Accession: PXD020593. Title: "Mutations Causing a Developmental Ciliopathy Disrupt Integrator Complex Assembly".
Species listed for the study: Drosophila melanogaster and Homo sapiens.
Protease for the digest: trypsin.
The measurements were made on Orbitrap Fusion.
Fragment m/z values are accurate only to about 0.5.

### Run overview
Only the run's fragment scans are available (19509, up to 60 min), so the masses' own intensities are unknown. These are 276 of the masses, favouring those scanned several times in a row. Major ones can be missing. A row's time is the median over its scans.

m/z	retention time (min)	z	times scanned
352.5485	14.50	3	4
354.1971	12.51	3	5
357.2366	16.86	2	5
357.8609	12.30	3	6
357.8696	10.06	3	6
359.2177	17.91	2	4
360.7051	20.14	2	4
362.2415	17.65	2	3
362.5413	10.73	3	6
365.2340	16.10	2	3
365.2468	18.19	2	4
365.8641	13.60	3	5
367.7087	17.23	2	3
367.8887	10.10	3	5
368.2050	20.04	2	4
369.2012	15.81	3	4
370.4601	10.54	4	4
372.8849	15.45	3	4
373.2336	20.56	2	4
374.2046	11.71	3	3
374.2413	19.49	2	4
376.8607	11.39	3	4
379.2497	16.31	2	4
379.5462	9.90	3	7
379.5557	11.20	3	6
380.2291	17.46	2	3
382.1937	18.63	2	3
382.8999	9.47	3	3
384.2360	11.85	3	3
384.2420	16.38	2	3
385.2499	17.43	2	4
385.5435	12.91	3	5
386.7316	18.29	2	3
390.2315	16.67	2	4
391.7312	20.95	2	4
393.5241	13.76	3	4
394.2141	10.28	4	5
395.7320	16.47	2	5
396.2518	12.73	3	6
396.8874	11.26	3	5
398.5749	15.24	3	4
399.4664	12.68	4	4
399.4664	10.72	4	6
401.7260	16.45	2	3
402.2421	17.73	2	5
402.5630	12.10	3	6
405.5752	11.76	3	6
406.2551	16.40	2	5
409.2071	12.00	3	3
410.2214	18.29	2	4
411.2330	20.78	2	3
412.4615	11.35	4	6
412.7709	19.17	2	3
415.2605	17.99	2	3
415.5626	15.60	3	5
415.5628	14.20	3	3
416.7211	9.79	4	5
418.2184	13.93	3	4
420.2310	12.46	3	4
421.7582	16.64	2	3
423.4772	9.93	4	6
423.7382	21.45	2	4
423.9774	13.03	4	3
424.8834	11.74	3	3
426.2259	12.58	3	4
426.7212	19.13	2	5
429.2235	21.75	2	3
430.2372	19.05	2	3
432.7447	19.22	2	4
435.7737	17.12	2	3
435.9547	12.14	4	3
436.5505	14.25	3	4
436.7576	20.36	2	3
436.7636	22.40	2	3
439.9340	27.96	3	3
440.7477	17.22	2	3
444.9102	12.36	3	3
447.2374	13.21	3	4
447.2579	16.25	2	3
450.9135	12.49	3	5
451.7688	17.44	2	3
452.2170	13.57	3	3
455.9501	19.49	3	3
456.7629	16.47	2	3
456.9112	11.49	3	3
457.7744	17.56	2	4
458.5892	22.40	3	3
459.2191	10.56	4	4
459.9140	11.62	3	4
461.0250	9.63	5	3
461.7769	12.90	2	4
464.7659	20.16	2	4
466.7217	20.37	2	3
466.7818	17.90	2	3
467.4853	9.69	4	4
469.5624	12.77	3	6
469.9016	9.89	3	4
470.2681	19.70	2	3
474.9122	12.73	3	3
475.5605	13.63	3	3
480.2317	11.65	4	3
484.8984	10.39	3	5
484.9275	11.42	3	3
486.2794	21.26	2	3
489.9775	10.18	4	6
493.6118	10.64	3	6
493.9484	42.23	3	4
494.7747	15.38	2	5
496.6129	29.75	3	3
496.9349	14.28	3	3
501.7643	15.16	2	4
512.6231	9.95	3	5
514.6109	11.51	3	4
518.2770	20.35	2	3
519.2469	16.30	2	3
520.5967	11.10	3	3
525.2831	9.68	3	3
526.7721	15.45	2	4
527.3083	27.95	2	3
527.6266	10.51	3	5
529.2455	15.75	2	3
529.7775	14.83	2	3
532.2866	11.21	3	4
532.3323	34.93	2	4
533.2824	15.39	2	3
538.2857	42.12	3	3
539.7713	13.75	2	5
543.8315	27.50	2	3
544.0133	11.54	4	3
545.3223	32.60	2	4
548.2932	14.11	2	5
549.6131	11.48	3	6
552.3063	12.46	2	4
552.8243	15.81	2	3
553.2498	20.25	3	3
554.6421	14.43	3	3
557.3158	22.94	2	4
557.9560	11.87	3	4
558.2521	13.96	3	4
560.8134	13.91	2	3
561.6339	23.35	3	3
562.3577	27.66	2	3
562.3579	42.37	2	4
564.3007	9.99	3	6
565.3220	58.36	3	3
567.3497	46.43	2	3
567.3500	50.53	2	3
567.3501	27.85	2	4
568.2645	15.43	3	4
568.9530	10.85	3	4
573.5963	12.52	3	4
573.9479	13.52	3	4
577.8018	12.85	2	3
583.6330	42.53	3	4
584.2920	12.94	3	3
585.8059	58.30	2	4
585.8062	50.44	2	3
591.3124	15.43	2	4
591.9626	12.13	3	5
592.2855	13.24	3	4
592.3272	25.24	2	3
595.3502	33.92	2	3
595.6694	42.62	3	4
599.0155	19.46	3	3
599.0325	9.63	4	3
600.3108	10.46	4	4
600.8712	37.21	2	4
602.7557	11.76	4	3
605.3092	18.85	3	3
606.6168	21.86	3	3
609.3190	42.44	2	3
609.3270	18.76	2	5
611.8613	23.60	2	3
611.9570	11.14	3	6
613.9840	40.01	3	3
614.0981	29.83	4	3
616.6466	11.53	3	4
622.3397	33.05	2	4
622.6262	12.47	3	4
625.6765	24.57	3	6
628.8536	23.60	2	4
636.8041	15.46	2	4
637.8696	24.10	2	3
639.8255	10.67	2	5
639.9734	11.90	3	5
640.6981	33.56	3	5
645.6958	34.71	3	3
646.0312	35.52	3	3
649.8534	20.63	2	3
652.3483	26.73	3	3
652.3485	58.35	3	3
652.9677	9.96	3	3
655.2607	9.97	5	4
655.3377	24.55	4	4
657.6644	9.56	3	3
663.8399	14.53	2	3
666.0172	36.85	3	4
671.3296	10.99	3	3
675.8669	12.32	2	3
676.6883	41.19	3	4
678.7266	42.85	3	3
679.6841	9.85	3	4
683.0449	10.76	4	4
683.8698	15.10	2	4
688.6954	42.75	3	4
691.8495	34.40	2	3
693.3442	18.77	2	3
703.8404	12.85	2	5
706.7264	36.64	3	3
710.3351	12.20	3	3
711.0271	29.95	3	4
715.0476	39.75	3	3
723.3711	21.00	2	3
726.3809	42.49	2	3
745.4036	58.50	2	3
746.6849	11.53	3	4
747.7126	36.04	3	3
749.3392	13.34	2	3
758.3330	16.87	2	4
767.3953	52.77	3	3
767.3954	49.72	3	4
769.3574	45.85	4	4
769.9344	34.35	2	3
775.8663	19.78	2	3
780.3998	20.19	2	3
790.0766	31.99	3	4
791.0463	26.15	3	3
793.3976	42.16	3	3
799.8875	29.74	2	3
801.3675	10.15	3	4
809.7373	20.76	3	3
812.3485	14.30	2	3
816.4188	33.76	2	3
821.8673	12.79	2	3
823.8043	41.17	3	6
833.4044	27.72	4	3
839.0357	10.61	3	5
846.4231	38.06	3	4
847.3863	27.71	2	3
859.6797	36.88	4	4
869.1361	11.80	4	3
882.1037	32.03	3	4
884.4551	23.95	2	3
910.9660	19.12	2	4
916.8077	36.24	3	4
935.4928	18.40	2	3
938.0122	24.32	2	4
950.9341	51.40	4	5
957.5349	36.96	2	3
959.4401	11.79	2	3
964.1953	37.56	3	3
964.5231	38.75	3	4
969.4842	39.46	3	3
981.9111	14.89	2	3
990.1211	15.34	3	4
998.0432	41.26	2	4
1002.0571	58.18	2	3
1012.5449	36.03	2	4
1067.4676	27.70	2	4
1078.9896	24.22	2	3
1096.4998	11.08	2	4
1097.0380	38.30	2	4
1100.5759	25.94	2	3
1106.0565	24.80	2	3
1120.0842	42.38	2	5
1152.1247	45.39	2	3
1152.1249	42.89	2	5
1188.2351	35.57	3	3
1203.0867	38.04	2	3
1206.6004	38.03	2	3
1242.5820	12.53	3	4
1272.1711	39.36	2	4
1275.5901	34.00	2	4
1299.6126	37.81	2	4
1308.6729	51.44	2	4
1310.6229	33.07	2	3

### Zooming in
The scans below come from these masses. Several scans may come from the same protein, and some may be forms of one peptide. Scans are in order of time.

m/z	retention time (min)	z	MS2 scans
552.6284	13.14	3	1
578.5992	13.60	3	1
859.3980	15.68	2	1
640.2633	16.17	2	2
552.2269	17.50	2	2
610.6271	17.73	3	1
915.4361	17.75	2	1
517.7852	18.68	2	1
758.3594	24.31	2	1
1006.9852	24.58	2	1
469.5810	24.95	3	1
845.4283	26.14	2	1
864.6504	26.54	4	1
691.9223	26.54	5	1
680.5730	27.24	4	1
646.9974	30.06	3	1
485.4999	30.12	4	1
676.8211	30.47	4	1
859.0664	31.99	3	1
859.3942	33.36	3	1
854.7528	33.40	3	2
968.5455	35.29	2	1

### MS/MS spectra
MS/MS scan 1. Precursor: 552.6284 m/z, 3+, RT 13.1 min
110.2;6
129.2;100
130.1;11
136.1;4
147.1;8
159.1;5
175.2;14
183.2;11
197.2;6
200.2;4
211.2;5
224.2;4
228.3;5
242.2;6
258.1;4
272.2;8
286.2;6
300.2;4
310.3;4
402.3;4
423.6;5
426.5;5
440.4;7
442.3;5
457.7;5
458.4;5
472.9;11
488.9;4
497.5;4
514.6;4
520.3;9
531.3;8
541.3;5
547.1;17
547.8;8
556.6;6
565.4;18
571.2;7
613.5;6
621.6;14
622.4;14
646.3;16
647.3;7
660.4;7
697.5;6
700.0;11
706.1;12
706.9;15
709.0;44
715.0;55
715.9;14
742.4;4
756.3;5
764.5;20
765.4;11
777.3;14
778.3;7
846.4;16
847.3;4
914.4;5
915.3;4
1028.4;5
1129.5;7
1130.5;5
Rank 1: KVWLTNHMDEVKR
How sure: 0.99
Runners-up: -
Source protein: DNA topoisomerase 2 (Top2, P15348, Drosophila melanogaster)
Fragment matches: imm(H) at 110.2 | imm(W) at 159.1 | y1 at 175.2 | a2 at 200.2 | b2-NH3 at 211.2 | b2 at 228.3 | y2-NH3 at 286.2 | y3 at 402.3 | b7++ at 440.4 | y7++ at 457.7 | y4 at 531.3 | y9++ at 565.4 | y10++ at 621.6 | y5 at 646.3 | y5 M+1 at 647.3 | y11++ at 715.0 | b6 at 742.4 | y12++ at 764.5 | y6 at 777.3 | y6 M+1 at 778.3 | y7 at 914.4 | y7 M+1 at 915.3 | y8 at 1028.4 | y9 at 1129.5 | y9 M+1 at 1130.5

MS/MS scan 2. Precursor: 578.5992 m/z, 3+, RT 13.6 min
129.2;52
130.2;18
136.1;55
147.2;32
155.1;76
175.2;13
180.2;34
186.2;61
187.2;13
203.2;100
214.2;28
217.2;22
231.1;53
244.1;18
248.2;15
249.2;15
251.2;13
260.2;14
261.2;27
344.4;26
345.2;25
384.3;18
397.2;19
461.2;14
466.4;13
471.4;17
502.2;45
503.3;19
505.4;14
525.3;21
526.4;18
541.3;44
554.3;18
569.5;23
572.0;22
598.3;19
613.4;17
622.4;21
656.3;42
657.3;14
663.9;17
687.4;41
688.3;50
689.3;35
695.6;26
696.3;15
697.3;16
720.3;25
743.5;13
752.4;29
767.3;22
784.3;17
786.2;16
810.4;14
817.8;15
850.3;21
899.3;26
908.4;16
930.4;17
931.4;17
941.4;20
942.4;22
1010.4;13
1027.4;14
Rank 1: VMIM(+15.99)TDQDQDGSHIK
How sure: 0.99
Runners-up: -
Source protein: DNA topoisomerase 2 (Top2, P15348, Drosophila melanogaster)
Fragment matches: y1-H2O at 129.2 | y1 at 147.2 | a2 at 203.2 | b2 at 231.1 | y2 at 260.2 | b3 at 344.4 | y3 at 397.2 | y13+++ at 502.2 | y5 at 541.3 | y10++ at 572.0 | y11++ at 622.4 | y6 at 656.3 | y6 M+1 at 657.3 | y12++ at 695.6 | y13++ at 752.4 | y7 at 784.3 | y14++ at 817.8 | y8 at 899.3 | y9 at 1027.4

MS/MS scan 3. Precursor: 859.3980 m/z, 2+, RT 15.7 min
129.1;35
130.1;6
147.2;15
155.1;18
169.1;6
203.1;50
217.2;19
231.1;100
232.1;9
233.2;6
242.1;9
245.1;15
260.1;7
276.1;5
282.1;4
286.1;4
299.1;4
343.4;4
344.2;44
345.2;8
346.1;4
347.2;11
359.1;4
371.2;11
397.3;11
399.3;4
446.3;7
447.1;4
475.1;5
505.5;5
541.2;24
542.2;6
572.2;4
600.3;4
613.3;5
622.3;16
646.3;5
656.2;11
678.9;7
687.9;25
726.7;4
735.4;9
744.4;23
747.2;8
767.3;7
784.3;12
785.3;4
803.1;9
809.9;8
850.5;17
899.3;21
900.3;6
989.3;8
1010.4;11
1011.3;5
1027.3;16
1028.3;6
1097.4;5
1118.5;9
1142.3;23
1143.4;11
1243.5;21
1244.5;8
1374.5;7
Against scan 2, this peptide measures about 15.99 Da lighter. Recurring here: that scan's y2, y3, y5, y6, y7, y8, y9 and y11++. Shifted by that mass, divided by the ion's charge: scan 2's y12++ to 687.9, y13++ to 744.4, y14++ to 809.9.
Rank 1: VMIMTDQDQDGSHIK
How sure: 0.99
Runners-up: -
Source protein: DNA topoisomerase 2 (Top2, P15348, Drosophila melanogaster)
Fragment matches: y1-H2O at 129.1 | y1 at 147.2 | a2 at 203.1 | b2 at 231.1 | y2-H2O at 242.1 | y2 at 260.1 | b3 at 344.2 | y3 at 397.3 | b4 at 475.1 | y5 at 541.2 | y5 M+1 at 542.2 | y11-H2O++ at 613.3 | y11++ at 622.3 | y6 at 656.2 | y12++ at 687.9 | y13-H2O++ at 735.4 | y13++ at 744.4 | y7-NH3 at 767.3 | y7 at 784.3 | y7 M+1 at 785.3 | y14++ at 809.9 | p-H2O++ at 850.5 | y8 at 899.3 | y8 M+1 at 900.3 | y9-NH3 at 1010.4 | y9-NH3 M+1 at 1011.3 | y9 at 1027.3 | y9 M+1 at 1028.3 | y10 at 1142.3 | y10 M+1 at 1143.4 | y11 at 1243.5 | y11 M+1 at 1244.5 | y12 at 1374.5

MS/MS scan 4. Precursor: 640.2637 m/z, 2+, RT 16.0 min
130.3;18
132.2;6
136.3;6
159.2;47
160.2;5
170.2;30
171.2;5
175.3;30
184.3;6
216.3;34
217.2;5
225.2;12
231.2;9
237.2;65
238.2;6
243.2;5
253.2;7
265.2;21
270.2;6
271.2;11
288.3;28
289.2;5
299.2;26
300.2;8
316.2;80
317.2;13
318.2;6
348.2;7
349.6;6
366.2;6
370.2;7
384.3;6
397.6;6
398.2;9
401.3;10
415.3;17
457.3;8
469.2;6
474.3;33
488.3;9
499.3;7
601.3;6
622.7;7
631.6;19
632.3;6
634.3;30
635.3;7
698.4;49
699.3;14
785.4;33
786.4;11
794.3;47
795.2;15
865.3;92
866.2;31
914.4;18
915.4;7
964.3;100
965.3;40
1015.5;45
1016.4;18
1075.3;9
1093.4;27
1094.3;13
Rank 1: WEVAC(+57.02)C(+57.02)PSDR
How sure: 0.99
Runners-up: -
Source protein: DNA topoisomerase 2 (Top2, P15348, Drosophila melanogaster)
Fragment matches: y1 at 175.3 | a2 at 288.3 | b2 at 316.2 | b3 at 415.3 | y4-NH3 at 457.3 | y4 at 474.3 | p-H2O++ at 631.6 | y5 at 634.3 | y5 M+1 at 635.3 | y6 at 794.3 | y6 M+1 at 795.2 | y7 at 865.3 | y7 M+1 at 866.2 | y8 at 964.3 | y8 M+1 at 965.3 | y9 at 1093.4 | y9 M+1 at 1094.3

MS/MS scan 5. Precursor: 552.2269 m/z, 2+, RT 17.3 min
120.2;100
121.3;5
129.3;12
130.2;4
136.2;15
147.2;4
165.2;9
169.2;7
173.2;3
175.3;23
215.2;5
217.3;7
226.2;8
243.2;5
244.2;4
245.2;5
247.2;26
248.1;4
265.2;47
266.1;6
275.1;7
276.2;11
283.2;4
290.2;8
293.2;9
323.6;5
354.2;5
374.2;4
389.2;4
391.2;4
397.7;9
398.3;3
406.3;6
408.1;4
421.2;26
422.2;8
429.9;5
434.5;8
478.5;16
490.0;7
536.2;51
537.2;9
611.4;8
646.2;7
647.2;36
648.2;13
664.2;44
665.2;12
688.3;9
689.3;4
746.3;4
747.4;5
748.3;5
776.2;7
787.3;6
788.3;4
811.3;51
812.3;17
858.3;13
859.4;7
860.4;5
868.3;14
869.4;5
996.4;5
Rank 1: EYFQDMDR
How sure: 0.99
Runners-up: -
Source protein: DNA topoisomerase 2 (Top2, P15348, Drosophila melanogaster)
Fragment matches: imm(F) at 120.2 | imm(Y) at 136.2 | y1 at 175.3 | a2 at 265.2 | b2-H2O at 275.1 | y2 at 290.2 | b2 at 293.2 | y6++ at 406.3 | y3 at 421.2 | y4 at 536.2 | y4 M+1 at 537.2 | y5-H2O at 646.2 | y5-NH3 at 647.2 | y5-NH3 M+1 at 648.2 | y5 at 664.2 | y6 at 811.3 | y6 M+1 at 812.3

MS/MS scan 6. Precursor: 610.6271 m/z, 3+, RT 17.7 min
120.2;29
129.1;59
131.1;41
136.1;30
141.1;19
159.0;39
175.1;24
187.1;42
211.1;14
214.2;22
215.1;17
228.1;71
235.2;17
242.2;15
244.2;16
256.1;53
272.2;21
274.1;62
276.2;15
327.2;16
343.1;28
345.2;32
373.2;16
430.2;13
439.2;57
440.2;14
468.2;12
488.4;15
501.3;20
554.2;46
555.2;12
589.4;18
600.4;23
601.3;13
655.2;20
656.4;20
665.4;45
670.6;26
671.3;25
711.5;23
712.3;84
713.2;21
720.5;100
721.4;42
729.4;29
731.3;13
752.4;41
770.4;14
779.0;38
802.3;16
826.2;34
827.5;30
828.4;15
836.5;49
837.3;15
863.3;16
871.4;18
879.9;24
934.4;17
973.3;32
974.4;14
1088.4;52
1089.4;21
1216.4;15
Rank 1: ASDVQIKDFNGTDYTR
How sure: 0.99
Runners-up: -
Source protein: DNA topoisomerase 2 (Top2, P15348, Drosophila melanogaster)
Fragment matches: imm(F) at 120.2 | a2 at 131.1 | imm(Y) at 136.1 | b2-H2O at 141.1 | b2 at 159.0 | y1 at 175.1 | b3 at 274.1 | y2 at 276.2 | b4 at 373.2 | y3 at 439.2 | y3 M+1 at 440.2 | b5 at 501.3 | y4 at 554.2 | y4 M+1 at 555.2 | y5 at 655.2 | y11++ at 665.4 | y6 at 712.3 | y6 M+1 at 713.2 | y12++ at 729.4 | y13++ at 779.0 | y7 at 826.2 | y14++ at 836.5 | y15++ at 879.9 | y8 at 973.3 | y8 M+1 at 974.4 | y9 at 1088.4 | y9 M+1 at 1089.4 | y10 at 1216.4

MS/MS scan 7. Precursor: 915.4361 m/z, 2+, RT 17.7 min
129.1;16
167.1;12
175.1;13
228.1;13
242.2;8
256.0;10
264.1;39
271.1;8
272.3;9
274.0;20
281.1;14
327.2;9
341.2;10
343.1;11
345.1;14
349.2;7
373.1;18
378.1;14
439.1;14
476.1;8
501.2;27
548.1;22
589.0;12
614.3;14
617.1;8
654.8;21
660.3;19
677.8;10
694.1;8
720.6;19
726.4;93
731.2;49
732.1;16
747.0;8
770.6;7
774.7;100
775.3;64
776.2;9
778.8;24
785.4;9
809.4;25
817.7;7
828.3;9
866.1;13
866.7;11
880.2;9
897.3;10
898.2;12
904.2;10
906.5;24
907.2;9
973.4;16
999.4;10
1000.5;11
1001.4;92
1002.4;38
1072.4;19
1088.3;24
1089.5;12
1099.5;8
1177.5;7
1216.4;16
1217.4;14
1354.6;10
Same neutral mass as scan 6, in a different charge state and at about the same time. Shared peaks include scan 6's b4, b5, y1, y3, y8, y9, y10 and y13++.
Rank 1: ASDVQIKDFNGTDYTR
How sure: 0.99
Runners-up: -
Source protein: DNA topoisomerase 2 (Top2, P15348, Drosophila melanogaster)
Fragment matches: y1 at 175.1 | b3-H2O at 256.0 | b3 at 274.0 | a4 at 345.1 | b4 at 373.1 | y3 at 439.1 | b5 at 501.2 | b6 at 614.3 | y6-H2O at 694.1 | y13++ at 778.8 | p-H2O++ at 906.5 | y8 at 973.4 | y9 at 1088.3 | y9 M+1 at 1089.5 | y10 at 1216.4 | y10 M+1 at 1217.4

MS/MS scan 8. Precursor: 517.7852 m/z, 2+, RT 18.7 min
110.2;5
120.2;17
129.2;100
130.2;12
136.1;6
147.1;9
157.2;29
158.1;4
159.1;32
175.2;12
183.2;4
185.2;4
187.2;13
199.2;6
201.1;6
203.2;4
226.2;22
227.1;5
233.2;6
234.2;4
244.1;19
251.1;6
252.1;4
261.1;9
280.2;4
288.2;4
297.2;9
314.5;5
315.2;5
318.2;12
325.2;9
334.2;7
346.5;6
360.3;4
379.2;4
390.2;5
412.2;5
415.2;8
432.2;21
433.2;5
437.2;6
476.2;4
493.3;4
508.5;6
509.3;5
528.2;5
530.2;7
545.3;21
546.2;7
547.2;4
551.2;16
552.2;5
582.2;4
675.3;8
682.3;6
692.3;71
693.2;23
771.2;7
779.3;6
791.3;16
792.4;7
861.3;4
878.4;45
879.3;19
Rank 1: GVSVFLNGNK
How sure: 0.99
Runners-up: -
Source protein: DNA topoisomerase 2 (Top2, P15348, Drosophila melanogaster)
Fragment matches: imm(F) at 120.2 | a2 at 129.2 | y1 at 147.1 | b2 at 157.2 | b3-H2O at 226.2 | b3 at 244.1 | y2 at 261.1 | a4 at 315.2 | y3 at 318.2 | b4-H2O at 325.2 | y4-NH3 at 415.2 | y4 at 432.2 | y4 M+1 at 433.2 | y5-NH3 at 528.2 | y5 at 545.3 | y5 M+1 at 546.2 | y6-NH3 at 675.3 | y6 at 692.3 | y6 M+1 at 693.2 | y7 at 791.3 | y7 M+1 at 792.4 | y8 at 878.4 | y8 M+1 at 879.3

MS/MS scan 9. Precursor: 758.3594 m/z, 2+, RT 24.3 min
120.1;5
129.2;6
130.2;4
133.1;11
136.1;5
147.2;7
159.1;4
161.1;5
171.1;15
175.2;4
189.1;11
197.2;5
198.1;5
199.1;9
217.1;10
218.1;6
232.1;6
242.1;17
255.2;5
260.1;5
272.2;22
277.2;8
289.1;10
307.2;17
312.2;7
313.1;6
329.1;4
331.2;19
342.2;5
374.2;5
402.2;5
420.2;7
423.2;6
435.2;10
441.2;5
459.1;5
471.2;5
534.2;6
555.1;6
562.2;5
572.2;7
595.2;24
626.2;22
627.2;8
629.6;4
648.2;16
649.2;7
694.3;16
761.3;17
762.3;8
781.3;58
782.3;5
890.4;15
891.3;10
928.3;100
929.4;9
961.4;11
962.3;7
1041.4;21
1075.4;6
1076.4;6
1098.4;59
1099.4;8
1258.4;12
Rank 1: (-17.03)-QLSENAEINNLC(+57.02)K
How sure: 0.99
Runners-up: -
Source protein: DNA topoisomerase 2 (Top2, P15348, Drosophila melanogaster)
Fragment matches: y1 at 147.2 | a2 at 197.2 | y2-H2O at 289.1 | y2 at 307.2 | b3 at 312.2 | y3-H2O at 402.2 | y3 at 420.2 | b4-H2O at 423.2 | b4 at 441.2 | y4 at 534.2 | b5 at 555.1 | b6 at 626.2 | b6 M+1 at 627.2 | y5 at 648.2 | y5 M+1 at 649.2 | y6 at 761.3 | y6 M+1 at 762.3 | y7 at 890.4 | y7 M+1 at 891.3 | y8 at 961.4 | y8 M+1 at 962.3 | y9 at 1075.4

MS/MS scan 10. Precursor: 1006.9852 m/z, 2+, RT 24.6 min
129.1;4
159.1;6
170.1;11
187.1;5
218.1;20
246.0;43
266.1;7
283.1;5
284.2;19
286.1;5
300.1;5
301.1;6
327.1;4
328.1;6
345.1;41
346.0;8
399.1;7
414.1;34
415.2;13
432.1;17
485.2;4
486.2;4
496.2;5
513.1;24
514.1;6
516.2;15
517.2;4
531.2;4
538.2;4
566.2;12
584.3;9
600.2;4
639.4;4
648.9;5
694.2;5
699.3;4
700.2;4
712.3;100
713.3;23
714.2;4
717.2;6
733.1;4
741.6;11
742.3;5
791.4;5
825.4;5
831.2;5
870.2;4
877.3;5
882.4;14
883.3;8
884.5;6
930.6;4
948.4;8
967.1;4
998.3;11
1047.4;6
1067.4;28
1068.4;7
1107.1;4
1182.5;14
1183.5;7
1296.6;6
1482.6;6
Rank 1: NMVSVWNN(+0.98)GQGIPVTMHK
How sure: 0.95
Runners-up: -
Source protein: DNA topoisomerase 2 (Top2, P15348, Drosophila melanogaster)
Fragment matches: y1-H2O at 129.1 | imm(W) at 159.1 | a2 at 218.1 | b2 at 246.0 | y2-H2O at 266.1 | y2 at 284.2 | b3-H2O at 327.1 | b3-NH3 at 328.1 | b3 at 345.1 | b4-H2O at 414.1 | y3 at 415.2 | b4 at 432.1 | b5-H2O at 513.1 | y4 at 516.2 | y4 M+1 at 517.2 | b5 at 531.2 | y12++ at 648.9 | y6-H2O at 694.2 | b6-H2O at 699.3 | y6 at 712.3 | y6 M+1 at 713.3 | b6 at 717.2 | y13++ at 741.6 | y14++ at 791.4 | y7 at 825.4 | b7 at 831.2 | y8 at 882.4 | y8 M+1 at 883.3 | y10 at 1067.4 | y10 M+1 at 1068.4 | y11 at 1182.5 | y11 M+1 at 1183.5 | y12 at 1296.6 | y13 at 1482.6

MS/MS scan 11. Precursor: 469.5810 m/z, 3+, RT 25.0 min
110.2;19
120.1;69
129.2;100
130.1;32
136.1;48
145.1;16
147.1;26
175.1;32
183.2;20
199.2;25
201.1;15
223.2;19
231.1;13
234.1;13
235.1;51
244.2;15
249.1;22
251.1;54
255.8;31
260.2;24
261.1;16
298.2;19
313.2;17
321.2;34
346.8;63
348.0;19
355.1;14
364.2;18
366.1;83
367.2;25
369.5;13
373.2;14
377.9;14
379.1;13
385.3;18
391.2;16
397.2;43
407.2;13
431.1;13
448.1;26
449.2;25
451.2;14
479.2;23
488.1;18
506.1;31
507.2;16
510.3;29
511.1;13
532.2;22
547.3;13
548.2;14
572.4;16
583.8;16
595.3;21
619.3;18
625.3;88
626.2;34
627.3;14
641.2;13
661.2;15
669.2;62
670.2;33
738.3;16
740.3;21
Rank 1: N(+0.98)FKDYIDLHIK
How sure: 0.98
Runners-up: -
Source protein: DNA topoisomerase 2 (Top2, P15348, Drosophila melanogaster)
Fragment matches: imm(F) at 120.1 | imm(Y) at 136.1 | y1 at 147.1 | y3++ at 199.2 | a2 at 235.1 | y4++ at 255.8 | y2 at 260.2 | y5++ at 313.2 | b3 at 391.2 | y3 at 397.2 | y7++ at 451.2 | b4-H2O at 488.1 | b4 or b8++ at 506.1 | y4 at 510.3 | y4 M+1 at 511.1 | y5 at 625.3 | y5 M+1 at 626.2 | b5 at 669.2 | b5 M+1 at 670.2 | y6 at 738.3

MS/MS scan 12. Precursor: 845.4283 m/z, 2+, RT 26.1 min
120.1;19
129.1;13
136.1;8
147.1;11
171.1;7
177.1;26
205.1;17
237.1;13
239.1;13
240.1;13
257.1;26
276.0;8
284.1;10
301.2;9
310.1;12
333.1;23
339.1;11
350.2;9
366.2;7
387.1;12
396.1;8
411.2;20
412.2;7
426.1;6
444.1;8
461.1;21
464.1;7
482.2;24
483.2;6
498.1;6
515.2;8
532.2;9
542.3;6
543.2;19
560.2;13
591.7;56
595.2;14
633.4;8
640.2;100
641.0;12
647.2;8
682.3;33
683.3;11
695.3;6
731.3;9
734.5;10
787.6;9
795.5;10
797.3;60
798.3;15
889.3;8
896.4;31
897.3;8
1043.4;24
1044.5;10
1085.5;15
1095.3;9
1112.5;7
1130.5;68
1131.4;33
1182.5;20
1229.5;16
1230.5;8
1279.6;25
Rank 1: GFQQVSFVN(+0.98)SIATYK
How sure: 0.98
Runners-up: -
Source protein: DNA topoisomerase 2 (Top2, P15348, Drosophila melanogaster)
Fragment matches: imm(F) at 120.1 | y1-H2O at 129.1 | imm(Y) at 136.1 | y1 at 147.1 | a2 at 177.1 | b2 at 205.1 | y2 at 310.1 | b3 at 333.1 | y3 at 411.2 | y3 M+1 at 412.2 | b4-NH3 at 444.1 | b4 at 461.1 | y4-H2O at 464.1 | y4 at 482.2 | y4 M+1 at 483.2 | a5 at 532.2 | b5-H2O at 542.3 | b5-NH3 at 543.2 | b5 at 560.2 | y5 at 595.2 | b6 at 647.2 | y6 at 682.3 | y6 M+1 at 683.3 | y13-H2O++ at 734.5 | y7 at 797.3 | y7 M+1 at 798.3 | y8 at 896.4 | y8 M+1 at 897.3 | y9 at 1043.4 | y9 M+1 at 1044.5 | b10 at 1095.3 | y10-H2O at 1112.5 | y10 at 1130.5 | y10 M+1 at 1131.4 | y11 at 1229.5 | y11 M+1 at 1230.5 | b12 at 1279.6

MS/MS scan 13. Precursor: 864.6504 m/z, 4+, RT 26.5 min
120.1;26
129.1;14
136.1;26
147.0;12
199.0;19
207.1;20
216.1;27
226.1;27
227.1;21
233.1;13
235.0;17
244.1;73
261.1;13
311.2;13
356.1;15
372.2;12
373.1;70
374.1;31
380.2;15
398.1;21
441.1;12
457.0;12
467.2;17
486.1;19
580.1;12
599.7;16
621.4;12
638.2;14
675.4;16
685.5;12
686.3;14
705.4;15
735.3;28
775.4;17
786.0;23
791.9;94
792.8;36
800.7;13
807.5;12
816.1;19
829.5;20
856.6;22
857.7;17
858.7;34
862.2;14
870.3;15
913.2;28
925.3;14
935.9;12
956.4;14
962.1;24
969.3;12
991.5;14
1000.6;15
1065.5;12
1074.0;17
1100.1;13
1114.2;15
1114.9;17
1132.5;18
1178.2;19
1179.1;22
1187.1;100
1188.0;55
Rank 1: NEELSFYSLPEFEEWKNDTANHHTYNIK
How sure: 0.99
Runners-up: -
Source protein: DNA topoisomerase 2 (Top2, P15348, Drosophila melanogaster)
Fragment matches: imm(F) at 120.1 | y1-H2O at 129.1 | imm(Y) at 136.1 | y1 at 147.0 | b2-H2O at 226.1 | b2 at 244.1 | b3-NH3 or y3-H2O at 356.1 | b3 at 373.1 | b4 at 486.1 | y5 at 638.2 | y6 at 775.4 | y19+++ at 791.9 | y20+++ at 829.5 | y21+++ at 858.7 | y15++ at 935.9 | y23+++ at 962.1 | y16++ at 1000.6 | y17++ at 1074.0 | y19++ at 1187.1

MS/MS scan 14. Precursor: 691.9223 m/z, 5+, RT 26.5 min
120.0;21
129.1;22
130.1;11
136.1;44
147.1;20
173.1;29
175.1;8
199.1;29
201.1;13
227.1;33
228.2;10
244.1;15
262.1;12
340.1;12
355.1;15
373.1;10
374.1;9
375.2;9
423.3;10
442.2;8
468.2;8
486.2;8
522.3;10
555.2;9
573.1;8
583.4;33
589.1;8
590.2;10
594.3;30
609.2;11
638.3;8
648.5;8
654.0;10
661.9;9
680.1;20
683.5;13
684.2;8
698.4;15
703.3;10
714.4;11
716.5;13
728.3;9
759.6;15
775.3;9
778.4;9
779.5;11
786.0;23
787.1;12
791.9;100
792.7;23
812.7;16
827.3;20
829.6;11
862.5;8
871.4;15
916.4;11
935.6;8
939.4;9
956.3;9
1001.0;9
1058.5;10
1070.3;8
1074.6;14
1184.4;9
Same neutral mass as scan 13, in a different charge state and at about the same time. Shared peaks include scan 13's b2, b3, b4, y1, y5, y6, y19+++ and y20+++.
Rank 1: NEELSFYSLPEFEEWKNDTANHHTYNIK
How sure: 0.99
Runners-up: -
Source protein: DNA topoisomerase 2 (Top2, P15348, Drosophila melanogaster)
Fragment matches: imm(F) at 120.0 | y1-H2O at 129.1 | imm(Y) at 136.1 | y1 at 147.1 | b2-NH3 at 227.1 | b2 at 244.1 | b3-H2O at 355.1 | b3 at 373.1 | b4-H2O at 468.2 | b4 at 486.2 | b5-H2O at 555.2 | b5 at 573.1 | y5 at 638.3 | y11-H2O++ at 648.5 | b6-NH3 at 703.3 | y12++ at 714.4 | y17+++ at 716.5 | y18+++ at 759.6 | y6 at 775.3 | y13++ at 778.4 | y19+++ at 791.9 | y20+++ at 829.6 | y14++ at 871.4

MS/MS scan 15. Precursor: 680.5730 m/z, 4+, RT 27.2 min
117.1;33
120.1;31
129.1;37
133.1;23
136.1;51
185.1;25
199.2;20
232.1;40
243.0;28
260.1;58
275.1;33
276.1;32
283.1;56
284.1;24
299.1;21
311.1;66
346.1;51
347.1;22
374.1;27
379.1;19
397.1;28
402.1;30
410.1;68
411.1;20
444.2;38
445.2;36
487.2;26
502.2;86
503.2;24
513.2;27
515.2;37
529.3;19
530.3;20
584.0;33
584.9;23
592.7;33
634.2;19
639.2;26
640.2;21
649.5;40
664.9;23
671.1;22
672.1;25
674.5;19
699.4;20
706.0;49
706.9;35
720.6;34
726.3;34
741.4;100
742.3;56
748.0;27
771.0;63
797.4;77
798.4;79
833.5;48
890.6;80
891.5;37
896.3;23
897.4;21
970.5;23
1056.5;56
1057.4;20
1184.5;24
Rank 1: M(+15.99)YVPTMIFGHLLTSSNYNDDEKK
How sure: 0.90
Runners-up: -
Source protein: DNA topoisomerase 2 (Top2, P15348, Drosophila melanogaster)
Fragment matches: imm(F) at 120.1 | y1-H2O at 129.1 | imm(Y) at 136.1 | y2 at 275.1 | a2 at 283.1 | b2 at 311.1 | b3 at 410.1 | b3 M+1 at 411.1 | y8++ at 513.2 | y5 at 634.2 | y20+++ at 771.0 | b9 or y18++ at 1056.5

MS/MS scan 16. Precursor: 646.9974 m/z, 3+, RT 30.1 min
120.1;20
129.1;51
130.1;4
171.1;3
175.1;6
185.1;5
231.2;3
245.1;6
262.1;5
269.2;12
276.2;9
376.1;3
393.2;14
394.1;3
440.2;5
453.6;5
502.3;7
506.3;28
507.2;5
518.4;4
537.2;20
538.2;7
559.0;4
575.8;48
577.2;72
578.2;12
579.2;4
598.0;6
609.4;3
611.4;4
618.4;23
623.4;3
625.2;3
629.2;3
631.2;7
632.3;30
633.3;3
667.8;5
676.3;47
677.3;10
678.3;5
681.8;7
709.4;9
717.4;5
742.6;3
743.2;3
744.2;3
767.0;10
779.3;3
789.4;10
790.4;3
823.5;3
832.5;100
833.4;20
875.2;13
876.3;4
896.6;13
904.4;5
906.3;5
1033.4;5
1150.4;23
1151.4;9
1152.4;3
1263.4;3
Rank 1: FKMDRLDEDIVALMSR
How sure: 0.99
Runners-up: -
Source protein: DNA topoisomerase 2 (Top2, P15348, Drosophila melanogaster)
Fragment matches: imm(F) at 120.1 | y1 at 175.1 | y2-NH3 at 245.1 | y2 at 262.1 | b2 at 276.2 | y3-NH3 at 376.1 | y3 at 393.2 | y3 M+1 at 394.1 | y4 at 506.3 | y4 M+1 at 507.2 | b8++ at 518.4 | b9++ at 575.8 | y5 at 577.2 | y5 M+1 at 578.2 | y11++ at 631.2 | b10++ at 632.3 | y6 at 676.3 | y6 M+1 at 677.3 | b11++ at 681.8 | y12++ at 709.4 | b12++ at 717.4 | y13++ at 767.0 | y7 at 789.4 | y7 M+1 at 790.4 | y14++ at 832.5 | y15++ at 896.6 | y8 at 904.4 | b7 at 906.3 | y9 at 1033.4 | b9 at 1150.4 | b9 M+1 at 1151.4 | b10 at 1263.4

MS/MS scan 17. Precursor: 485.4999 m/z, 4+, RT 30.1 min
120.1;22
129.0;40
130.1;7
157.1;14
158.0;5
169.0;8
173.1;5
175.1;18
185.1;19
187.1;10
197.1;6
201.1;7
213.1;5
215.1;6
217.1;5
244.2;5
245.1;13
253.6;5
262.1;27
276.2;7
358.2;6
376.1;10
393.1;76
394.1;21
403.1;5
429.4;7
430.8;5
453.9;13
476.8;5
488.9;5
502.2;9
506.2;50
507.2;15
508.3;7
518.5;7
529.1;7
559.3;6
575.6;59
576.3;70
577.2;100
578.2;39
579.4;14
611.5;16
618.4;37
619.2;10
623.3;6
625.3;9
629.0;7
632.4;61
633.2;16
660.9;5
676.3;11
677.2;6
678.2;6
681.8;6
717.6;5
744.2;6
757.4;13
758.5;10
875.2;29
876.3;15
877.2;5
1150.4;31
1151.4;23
Same neutral mass as scan 16, at another charge and at about the same time. Shared peaks include that scan's b10++, b11++, y1, y2, y3, y4, y5 and y6.
Rank 1: FKMDRLDEDIVALMSR
How sure: 0.99
Runners-up: -
Source protein: DNA topoisomerase 2 (Top2, P15348, Drosophila melanogaster)
Fragment matches: imm(F) at 120.1 | y1-H2O at 157.1 | y1 at 175.1 | y3++ at 197.1 | y2-H2O at 244.2 | y2-NH3 at 245.1 | y4++ at 253.6 | y2 at 262.1 | b2 at 276.2 | y3-NH3 at 376.1 | y3 at 393.1 | y3 M+1 at 394.1 | b7++ at 453.9 | y4 at 506.2 | y4 M+1 at 507.2 | b8++ at 518.5 | y5-H2O at 559.3 | b9++ at 576.3 | y5 at 577.2 | y5 M+1 at 578.2 | b10++ at 632.4 | y6 at 676.3 | y6 M+1 at 677.2 | b11++ at 681.8 | b9 at 1150.4 | b9 M+1 at 1151.4

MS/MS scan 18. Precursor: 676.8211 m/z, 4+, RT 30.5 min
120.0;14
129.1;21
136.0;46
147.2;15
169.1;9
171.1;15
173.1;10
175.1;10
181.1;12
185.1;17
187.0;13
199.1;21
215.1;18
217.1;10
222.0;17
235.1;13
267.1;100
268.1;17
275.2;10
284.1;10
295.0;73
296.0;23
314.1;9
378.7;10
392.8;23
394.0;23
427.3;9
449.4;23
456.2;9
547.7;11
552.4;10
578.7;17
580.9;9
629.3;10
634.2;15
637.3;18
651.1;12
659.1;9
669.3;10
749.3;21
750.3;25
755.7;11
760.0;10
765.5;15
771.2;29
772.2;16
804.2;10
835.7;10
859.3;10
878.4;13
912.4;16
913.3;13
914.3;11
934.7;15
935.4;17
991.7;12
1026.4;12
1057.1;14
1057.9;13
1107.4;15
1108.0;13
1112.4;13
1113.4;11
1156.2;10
Rank 1: MYVPTMIFGHLLTSSNYN(+0.98)DDEKK
How sure: 0.95
Runners-up: -
Source protein: DNA topoisomerase 2 (Top2, P15348, Drosophila melanogaster)
Fragment matches: imm(F) at 120.0 | y1-H2O at 129.1 | imm(Y) at 136.0 | y1 at 147.2 | a2 at 267.1 | y2 at 275.2 | b2 at 295.0 | y5 at 634.2 | y6 at 749.3 | y7 at 912.4 | y16++ at 935.4 | y17++ at 991.7 | y8 at 1026.4 | y18++ at 1057.1 | y19++ at 1107.4 | y9 at 1113.4 | y20++ at 1156.2

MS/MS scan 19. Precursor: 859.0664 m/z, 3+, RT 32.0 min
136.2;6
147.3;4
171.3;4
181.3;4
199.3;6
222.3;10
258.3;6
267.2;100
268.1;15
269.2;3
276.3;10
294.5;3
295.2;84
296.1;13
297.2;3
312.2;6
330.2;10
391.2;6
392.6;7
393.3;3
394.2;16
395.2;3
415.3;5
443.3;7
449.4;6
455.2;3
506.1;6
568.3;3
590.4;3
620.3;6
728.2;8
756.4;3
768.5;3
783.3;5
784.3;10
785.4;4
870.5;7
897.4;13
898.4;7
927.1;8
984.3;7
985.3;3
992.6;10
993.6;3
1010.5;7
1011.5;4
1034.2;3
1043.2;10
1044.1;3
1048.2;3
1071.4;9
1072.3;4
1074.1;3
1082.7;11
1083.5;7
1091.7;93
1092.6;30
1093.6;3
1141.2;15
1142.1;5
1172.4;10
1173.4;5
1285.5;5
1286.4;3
Compared with scan 18, this peptide measures about 129.08 Da lighter. Shared peaks include that scan's b2 and y1. Moved by the same mass, divided by the ion's charge: that scan's y6 to 620.3 (y5 here), y7 to 783.3 (y6 here), y8 to 897.4 (y7 here), y9 to 984.3 (y8 here), y16++ to 870.5 (y15++ here).
Rank 1: MYVPTMIFGHLLTSSNYNDDEK
How sure: 0.99
Runners-up: -
Source protein: DNA topoisomerase 2 (Top2, P15348, Drosophila melanogaster)
Fragment matches: imm(Y) at 136.2 | y1 at 147.3 | a2 at 267.2 | y2 at 276.3 | b2 at 295.2 | y3 at 391.2 | b3 at 394.2 | b3 M+1 at 395.2 | y7++ at 449.4 | y4 at 506.1 | y5 at 620.3 | y13++ at 768.5 | y6 at 783.3 | y15++ at 870.5 | y7 at 897.4 | y7 M+1 at 898.4 | y16++ at 927.1 | y8 at 984.3 | y8 M+1 at 985.3 | y17++ at 992.6 | y18++ at 1043.2 | y9 at 1071.4 | y9 M+1 at 1072.3 | y19-H2O++ at 1082.7 | y19++ at 1091.7 | y20++ at 1141.2 | y10 at 1172.4 | y10 M+1 at 1173.4 | y11 at 1285.5 | y11 M+1 at 1286.4

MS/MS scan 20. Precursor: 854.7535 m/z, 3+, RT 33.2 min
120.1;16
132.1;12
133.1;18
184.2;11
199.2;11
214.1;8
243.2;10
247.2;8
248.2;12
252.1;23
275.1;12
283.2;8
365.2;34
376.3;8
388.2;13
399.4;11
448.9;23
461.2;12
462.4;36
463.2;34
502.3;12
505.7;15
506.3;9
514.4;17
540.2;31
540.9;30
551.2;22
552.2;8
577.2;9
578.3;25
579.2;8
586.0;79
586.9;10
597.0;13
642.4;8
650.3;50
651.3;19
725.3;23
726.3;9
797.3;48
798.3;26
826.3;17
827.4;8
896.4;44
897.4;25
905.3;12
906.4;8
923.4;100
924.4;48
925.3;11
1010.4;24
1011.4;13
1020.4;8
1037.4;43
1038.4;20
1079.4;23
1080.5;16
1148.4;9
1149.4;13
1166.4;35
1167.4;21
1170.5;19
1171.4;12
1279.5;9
Rank 1: NHLWVFVNC(+57.02)LIENPTFDSQTK
How sure: 0.99
Runners-up: -
Source protein: DNA topoisomerase 2 (Top2, P15348, Drosophila melanogaster)
Fragment matches: imm(F) at 120.1 | y2 at 248.2 | b2 at 252.1 | b3 at 365.2 | y3 at 376.3 | b6++ at 399.4 | b7++ at 448.9 | y8++ at 462.4 | b8++ at 505.7 | b4 at 551.2 | b4 M+1 at 552.2 | y5 at 578.3 | y5 M+1 at 579.2 | b9++ at 586.0 | b10++ at 642.4 | b5 at 650.3 | b5 M+1 at 651.3 | y6 at 725.3 | y6 M+1 at 726.3 | b6 at 797.3 | b6 M+1 at 798.3 | y7 at 826.3 | y7 M+1 at 827.4 | b7 at 896.4 | b7 M+1 at 897.4 | y8-H2O at 905.3 | y8 at 923.4 | y8 M+1 at 924.4 | b8 at 1010.4 | b8 M+1 at 1011.4 | y9-NH3 at 1020.4 | y9 at 1037.4 | y9 M+1 at 1038.4 | y10-H2O at 1148.4 | y10 at 1166.4 | y10 M+1 at 1167.4 | b9 at 1170.5 | b9 M+1 at 1171.4 | y11 at 1279.5

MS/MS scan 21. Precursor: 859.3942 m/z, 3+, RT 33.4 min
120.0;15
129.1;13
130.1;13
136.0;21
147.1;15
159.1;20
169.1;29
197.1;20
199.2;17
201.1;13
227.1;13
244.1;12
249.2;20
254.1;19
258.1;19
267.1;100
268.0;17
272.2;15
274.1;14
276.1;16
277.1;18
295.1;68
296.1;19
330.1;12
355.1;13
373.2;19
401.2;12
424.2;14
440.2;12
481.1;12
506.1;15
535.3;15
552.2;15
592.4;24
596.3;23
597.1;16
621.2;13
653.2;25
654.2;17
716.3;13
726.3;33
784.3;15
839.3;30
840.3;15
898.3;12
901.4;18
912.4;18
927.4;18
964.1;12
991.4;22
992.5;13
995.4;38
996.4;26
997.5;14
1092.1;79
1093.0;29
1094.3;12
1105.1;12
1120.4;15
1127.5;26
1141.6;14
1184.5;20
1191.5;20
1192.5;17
Relative to scan 19, the neutral mass is about 0.98 Da heavier. Recurring here: scan 19's b2, y1, y2, y4, y16++, y19++ and y20++.
Rank 1: MYVPTMIFGHLLTSSNYN(+0.98)DDEK
How sure: 0.90
Runners-up: -
Source protein: DNA topoisomerase 2 (Top2, P15348, Drosophila melanogaster)
Fragment matches: imm(F) at 120.0 | y1-H2O at 129.1 | imm(Y) at 136.0 | y1 at 147.1 | y2-H2O at 258.1 | a2 at 267.1 | y2 at 276.1 | b2-H2O at 277.1 | b2 at 295.1 | y3-H2O at 373.2 | y4 at 506.1 | b5 at 592.4 | y5 at 621.2 | y6 at 784.3 | y7 at 898.3 | y16++ at 927.4 | y19++ at 1092.1 | y20++ at 1141.6

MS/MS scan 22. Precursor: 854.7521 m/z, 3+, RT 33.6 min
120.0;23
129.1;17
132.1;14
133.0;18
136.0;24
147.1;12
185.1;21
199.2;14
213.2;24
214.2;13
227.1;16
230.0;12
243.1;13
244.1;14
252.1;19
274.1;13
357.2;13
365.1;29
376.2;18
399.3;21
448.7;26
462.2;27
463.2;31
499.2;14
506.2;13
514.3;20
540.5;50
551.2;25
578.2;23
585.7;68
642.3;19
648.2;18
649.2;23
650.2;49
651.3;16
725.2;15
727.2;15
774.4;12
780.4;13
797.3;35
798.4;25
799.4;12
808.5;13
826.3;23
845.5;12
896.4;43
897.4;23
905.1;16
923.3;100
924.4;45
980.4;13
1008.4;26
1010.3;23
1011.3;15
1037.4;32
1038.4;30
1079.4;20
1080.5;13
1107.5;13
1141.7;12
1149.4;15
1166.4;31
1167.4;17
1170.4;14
Same precursor as scan 20 and at about the same time. Recurring here: that scan's y3, y5, y6, y7, y8, y8++, y9 and y10.
Rank 1: NHLWVFVNC(+57.02)LIENPTFDSQTK
How sure: 0.99
Runners-up: -
Source protein: DNA topoisomerase 2 (Top2, P15348, Drosophila melanogaster)
Fragment matches: imm(F) at 120.0 | y1 at 147.1 | y2-H2O at 230.0 | b2 at 252.1 | b3 at 365.1 | y3 at 376.2 | b6++ at 399.3 | b7++ at 448.7 | y8++ at 462.2 | y4 at 463.2 | b4 at 551.2 | y5 at 578.2 | b9++ at 585.7 | b10++ at 642.3 | b5 at 650.2 | b5 M+1 at 651.3 | y6 at 725.2 | b6 at 797.3 | y7 at 826.3 | b7 at 896.4 | b7 M+1 at 897.4 | y8 at 923.3 | y8 M+1 at 924.4 | b8 at 1010.3 | b8 M+1 at 1011.3 | y9 at 1037.4 | y10 at 1166.4 | y10 M+1 at 1167.4 | b9 at 1170.4

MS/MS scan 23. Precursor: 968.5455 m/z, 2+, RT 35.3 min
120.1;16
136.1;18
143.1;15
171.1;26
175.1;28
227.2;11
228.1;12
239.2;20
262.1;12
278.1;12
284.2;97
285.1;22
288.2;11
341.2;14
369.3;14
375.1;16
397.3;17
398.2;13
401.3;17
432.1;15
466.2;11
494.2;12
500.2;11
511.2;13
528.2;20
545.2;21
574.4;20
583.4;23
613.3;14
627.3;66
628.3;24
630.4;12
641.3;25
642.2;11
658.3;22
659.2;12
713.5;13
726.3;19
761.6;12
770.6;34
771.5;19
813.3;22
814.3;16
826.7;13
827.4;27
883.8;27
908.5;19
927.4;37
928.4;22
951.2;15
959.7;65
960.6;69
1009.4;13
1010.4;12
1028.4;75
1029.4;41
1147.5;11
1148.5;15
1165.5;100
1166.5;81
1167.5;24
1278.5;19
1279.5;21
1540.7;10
Rank 1: GLLINFIHTNWPELLR
How sure: 0.99
Runners-up: -
Source protein: DNA topoisomerase 2 (Top2, P15348, Drosophila melanogaster)
Fragment matches: imm(F) at 120.1 | a2 at 143.1 | b2 at 171.1 | y1 at 175.1 | b3 at 284.2 | y2 at 288.2 | a4 at 369.3 | b4 at 397.3 | y3 at 401.3 | b5-NH3 at 494.2 | b5 at 511.2 | y9-H2O++ at 574.4 | y9++ at 583.4 | y5 at 627.3 | y5 M+1 at 628.3 | a6 at 630.4 | b6-NH3 at 641.3 | b6-NH3 M+1 at 642.2 | b6 at 658.3 | b6 M+1 at 659.2 | y11++ at 713.5 | y12++ at 770.6 | y6 at 813.3 | b8 at 908.5 | y7 at 927.4 | y7 M+1 at 928.4 | p-H2O++ at 959.7 | b9 at 1009.4 | y8 at 1028.4 | y8 M+1 at 1029.4 | y9-H2O at 1147.5 | y9-NH3 at 1148.5 | y9 at 1165.5 | y9 M+1 at 1166.5 | y10 at 1278.5

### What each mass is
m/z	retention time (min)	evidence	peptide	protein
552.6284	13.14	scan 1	KVWLTNHMDEVKR	Top2
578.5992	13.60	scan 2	VMIM(+15.99)TDQDQDGSHIK	Top2
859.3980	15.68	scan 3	VMIMTDQDQDGSHIK	Top2
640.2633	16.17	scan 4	WEVAC(+57.02)C(+57.02)PSDR	Top2
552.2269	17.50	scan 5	EYFQDMDR	Top2
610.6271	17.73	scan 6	ASDVQIKDFNGTDYTR	Top2
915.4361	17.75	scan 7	ASDVQIKDFNGTDYTR	Top2
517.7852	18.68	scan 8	GVSVFLNGNK	Top2
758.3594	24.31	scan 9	(-17.03)-QLSENAEINNLC(+57.02)K	Top2
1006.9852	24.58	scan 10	NMVSVWNN(+0.98)GQGIPVTMHK	Top2
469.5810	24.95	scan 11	N(+0.98)FKDYIDLHIK	Top2
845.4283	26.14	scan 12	GFQQVSFVN(+0.98)SIATYK	Top2
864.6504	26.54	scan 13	NEELSFYSLPEFEEWKNDTANHHTYNIK	Top2
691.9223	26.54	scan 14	NEELSFYSLPEFEEWKNDTANHHTYNIK	Top2
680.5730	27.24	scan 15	M(+15.99)YVPTMIFGHLLTSSNYNDDEKK	Top2
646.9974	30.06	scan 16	FKMDRLDEDIVALMSR	Top2
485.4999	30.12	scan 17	FKMDRLDEDIVALMSR	Top2
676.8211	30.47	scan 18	MYVPTMIFGHLLTSSNYN(+0.98)DDEKK	Top2
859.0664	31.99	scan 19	MYVPTMIFGHLLTSSNYNDDEK	Top2
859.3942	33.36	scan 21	MYVPTMIFGHLLTSSNYN(+0.98)DDEK	Top2
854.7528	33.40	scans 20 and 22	NHLWVFVNC(+57.02)LIENPTFDSQTK	Top2
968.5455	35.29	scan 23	GLLINFIHTNWPELLR	Top2

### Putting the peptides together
- Scans 1, 2, 3, 4, 5, 6, 7, 8, 9, 10, 11, 12, 13, 14, 15, 16, 17, 18, 19, 20, 21, 22 and 23: 16 peptides of DNA topoisomerase 2 (Top2, P15348, Drosophila melanogaster). These scans cover residues 95-112, 116-138, 182-197, 207-222, 233-242, 247-257, 278-302, 339-359, 480-492, 516-546, 564-591, 606-613 and 642-654 of its 1447 residues.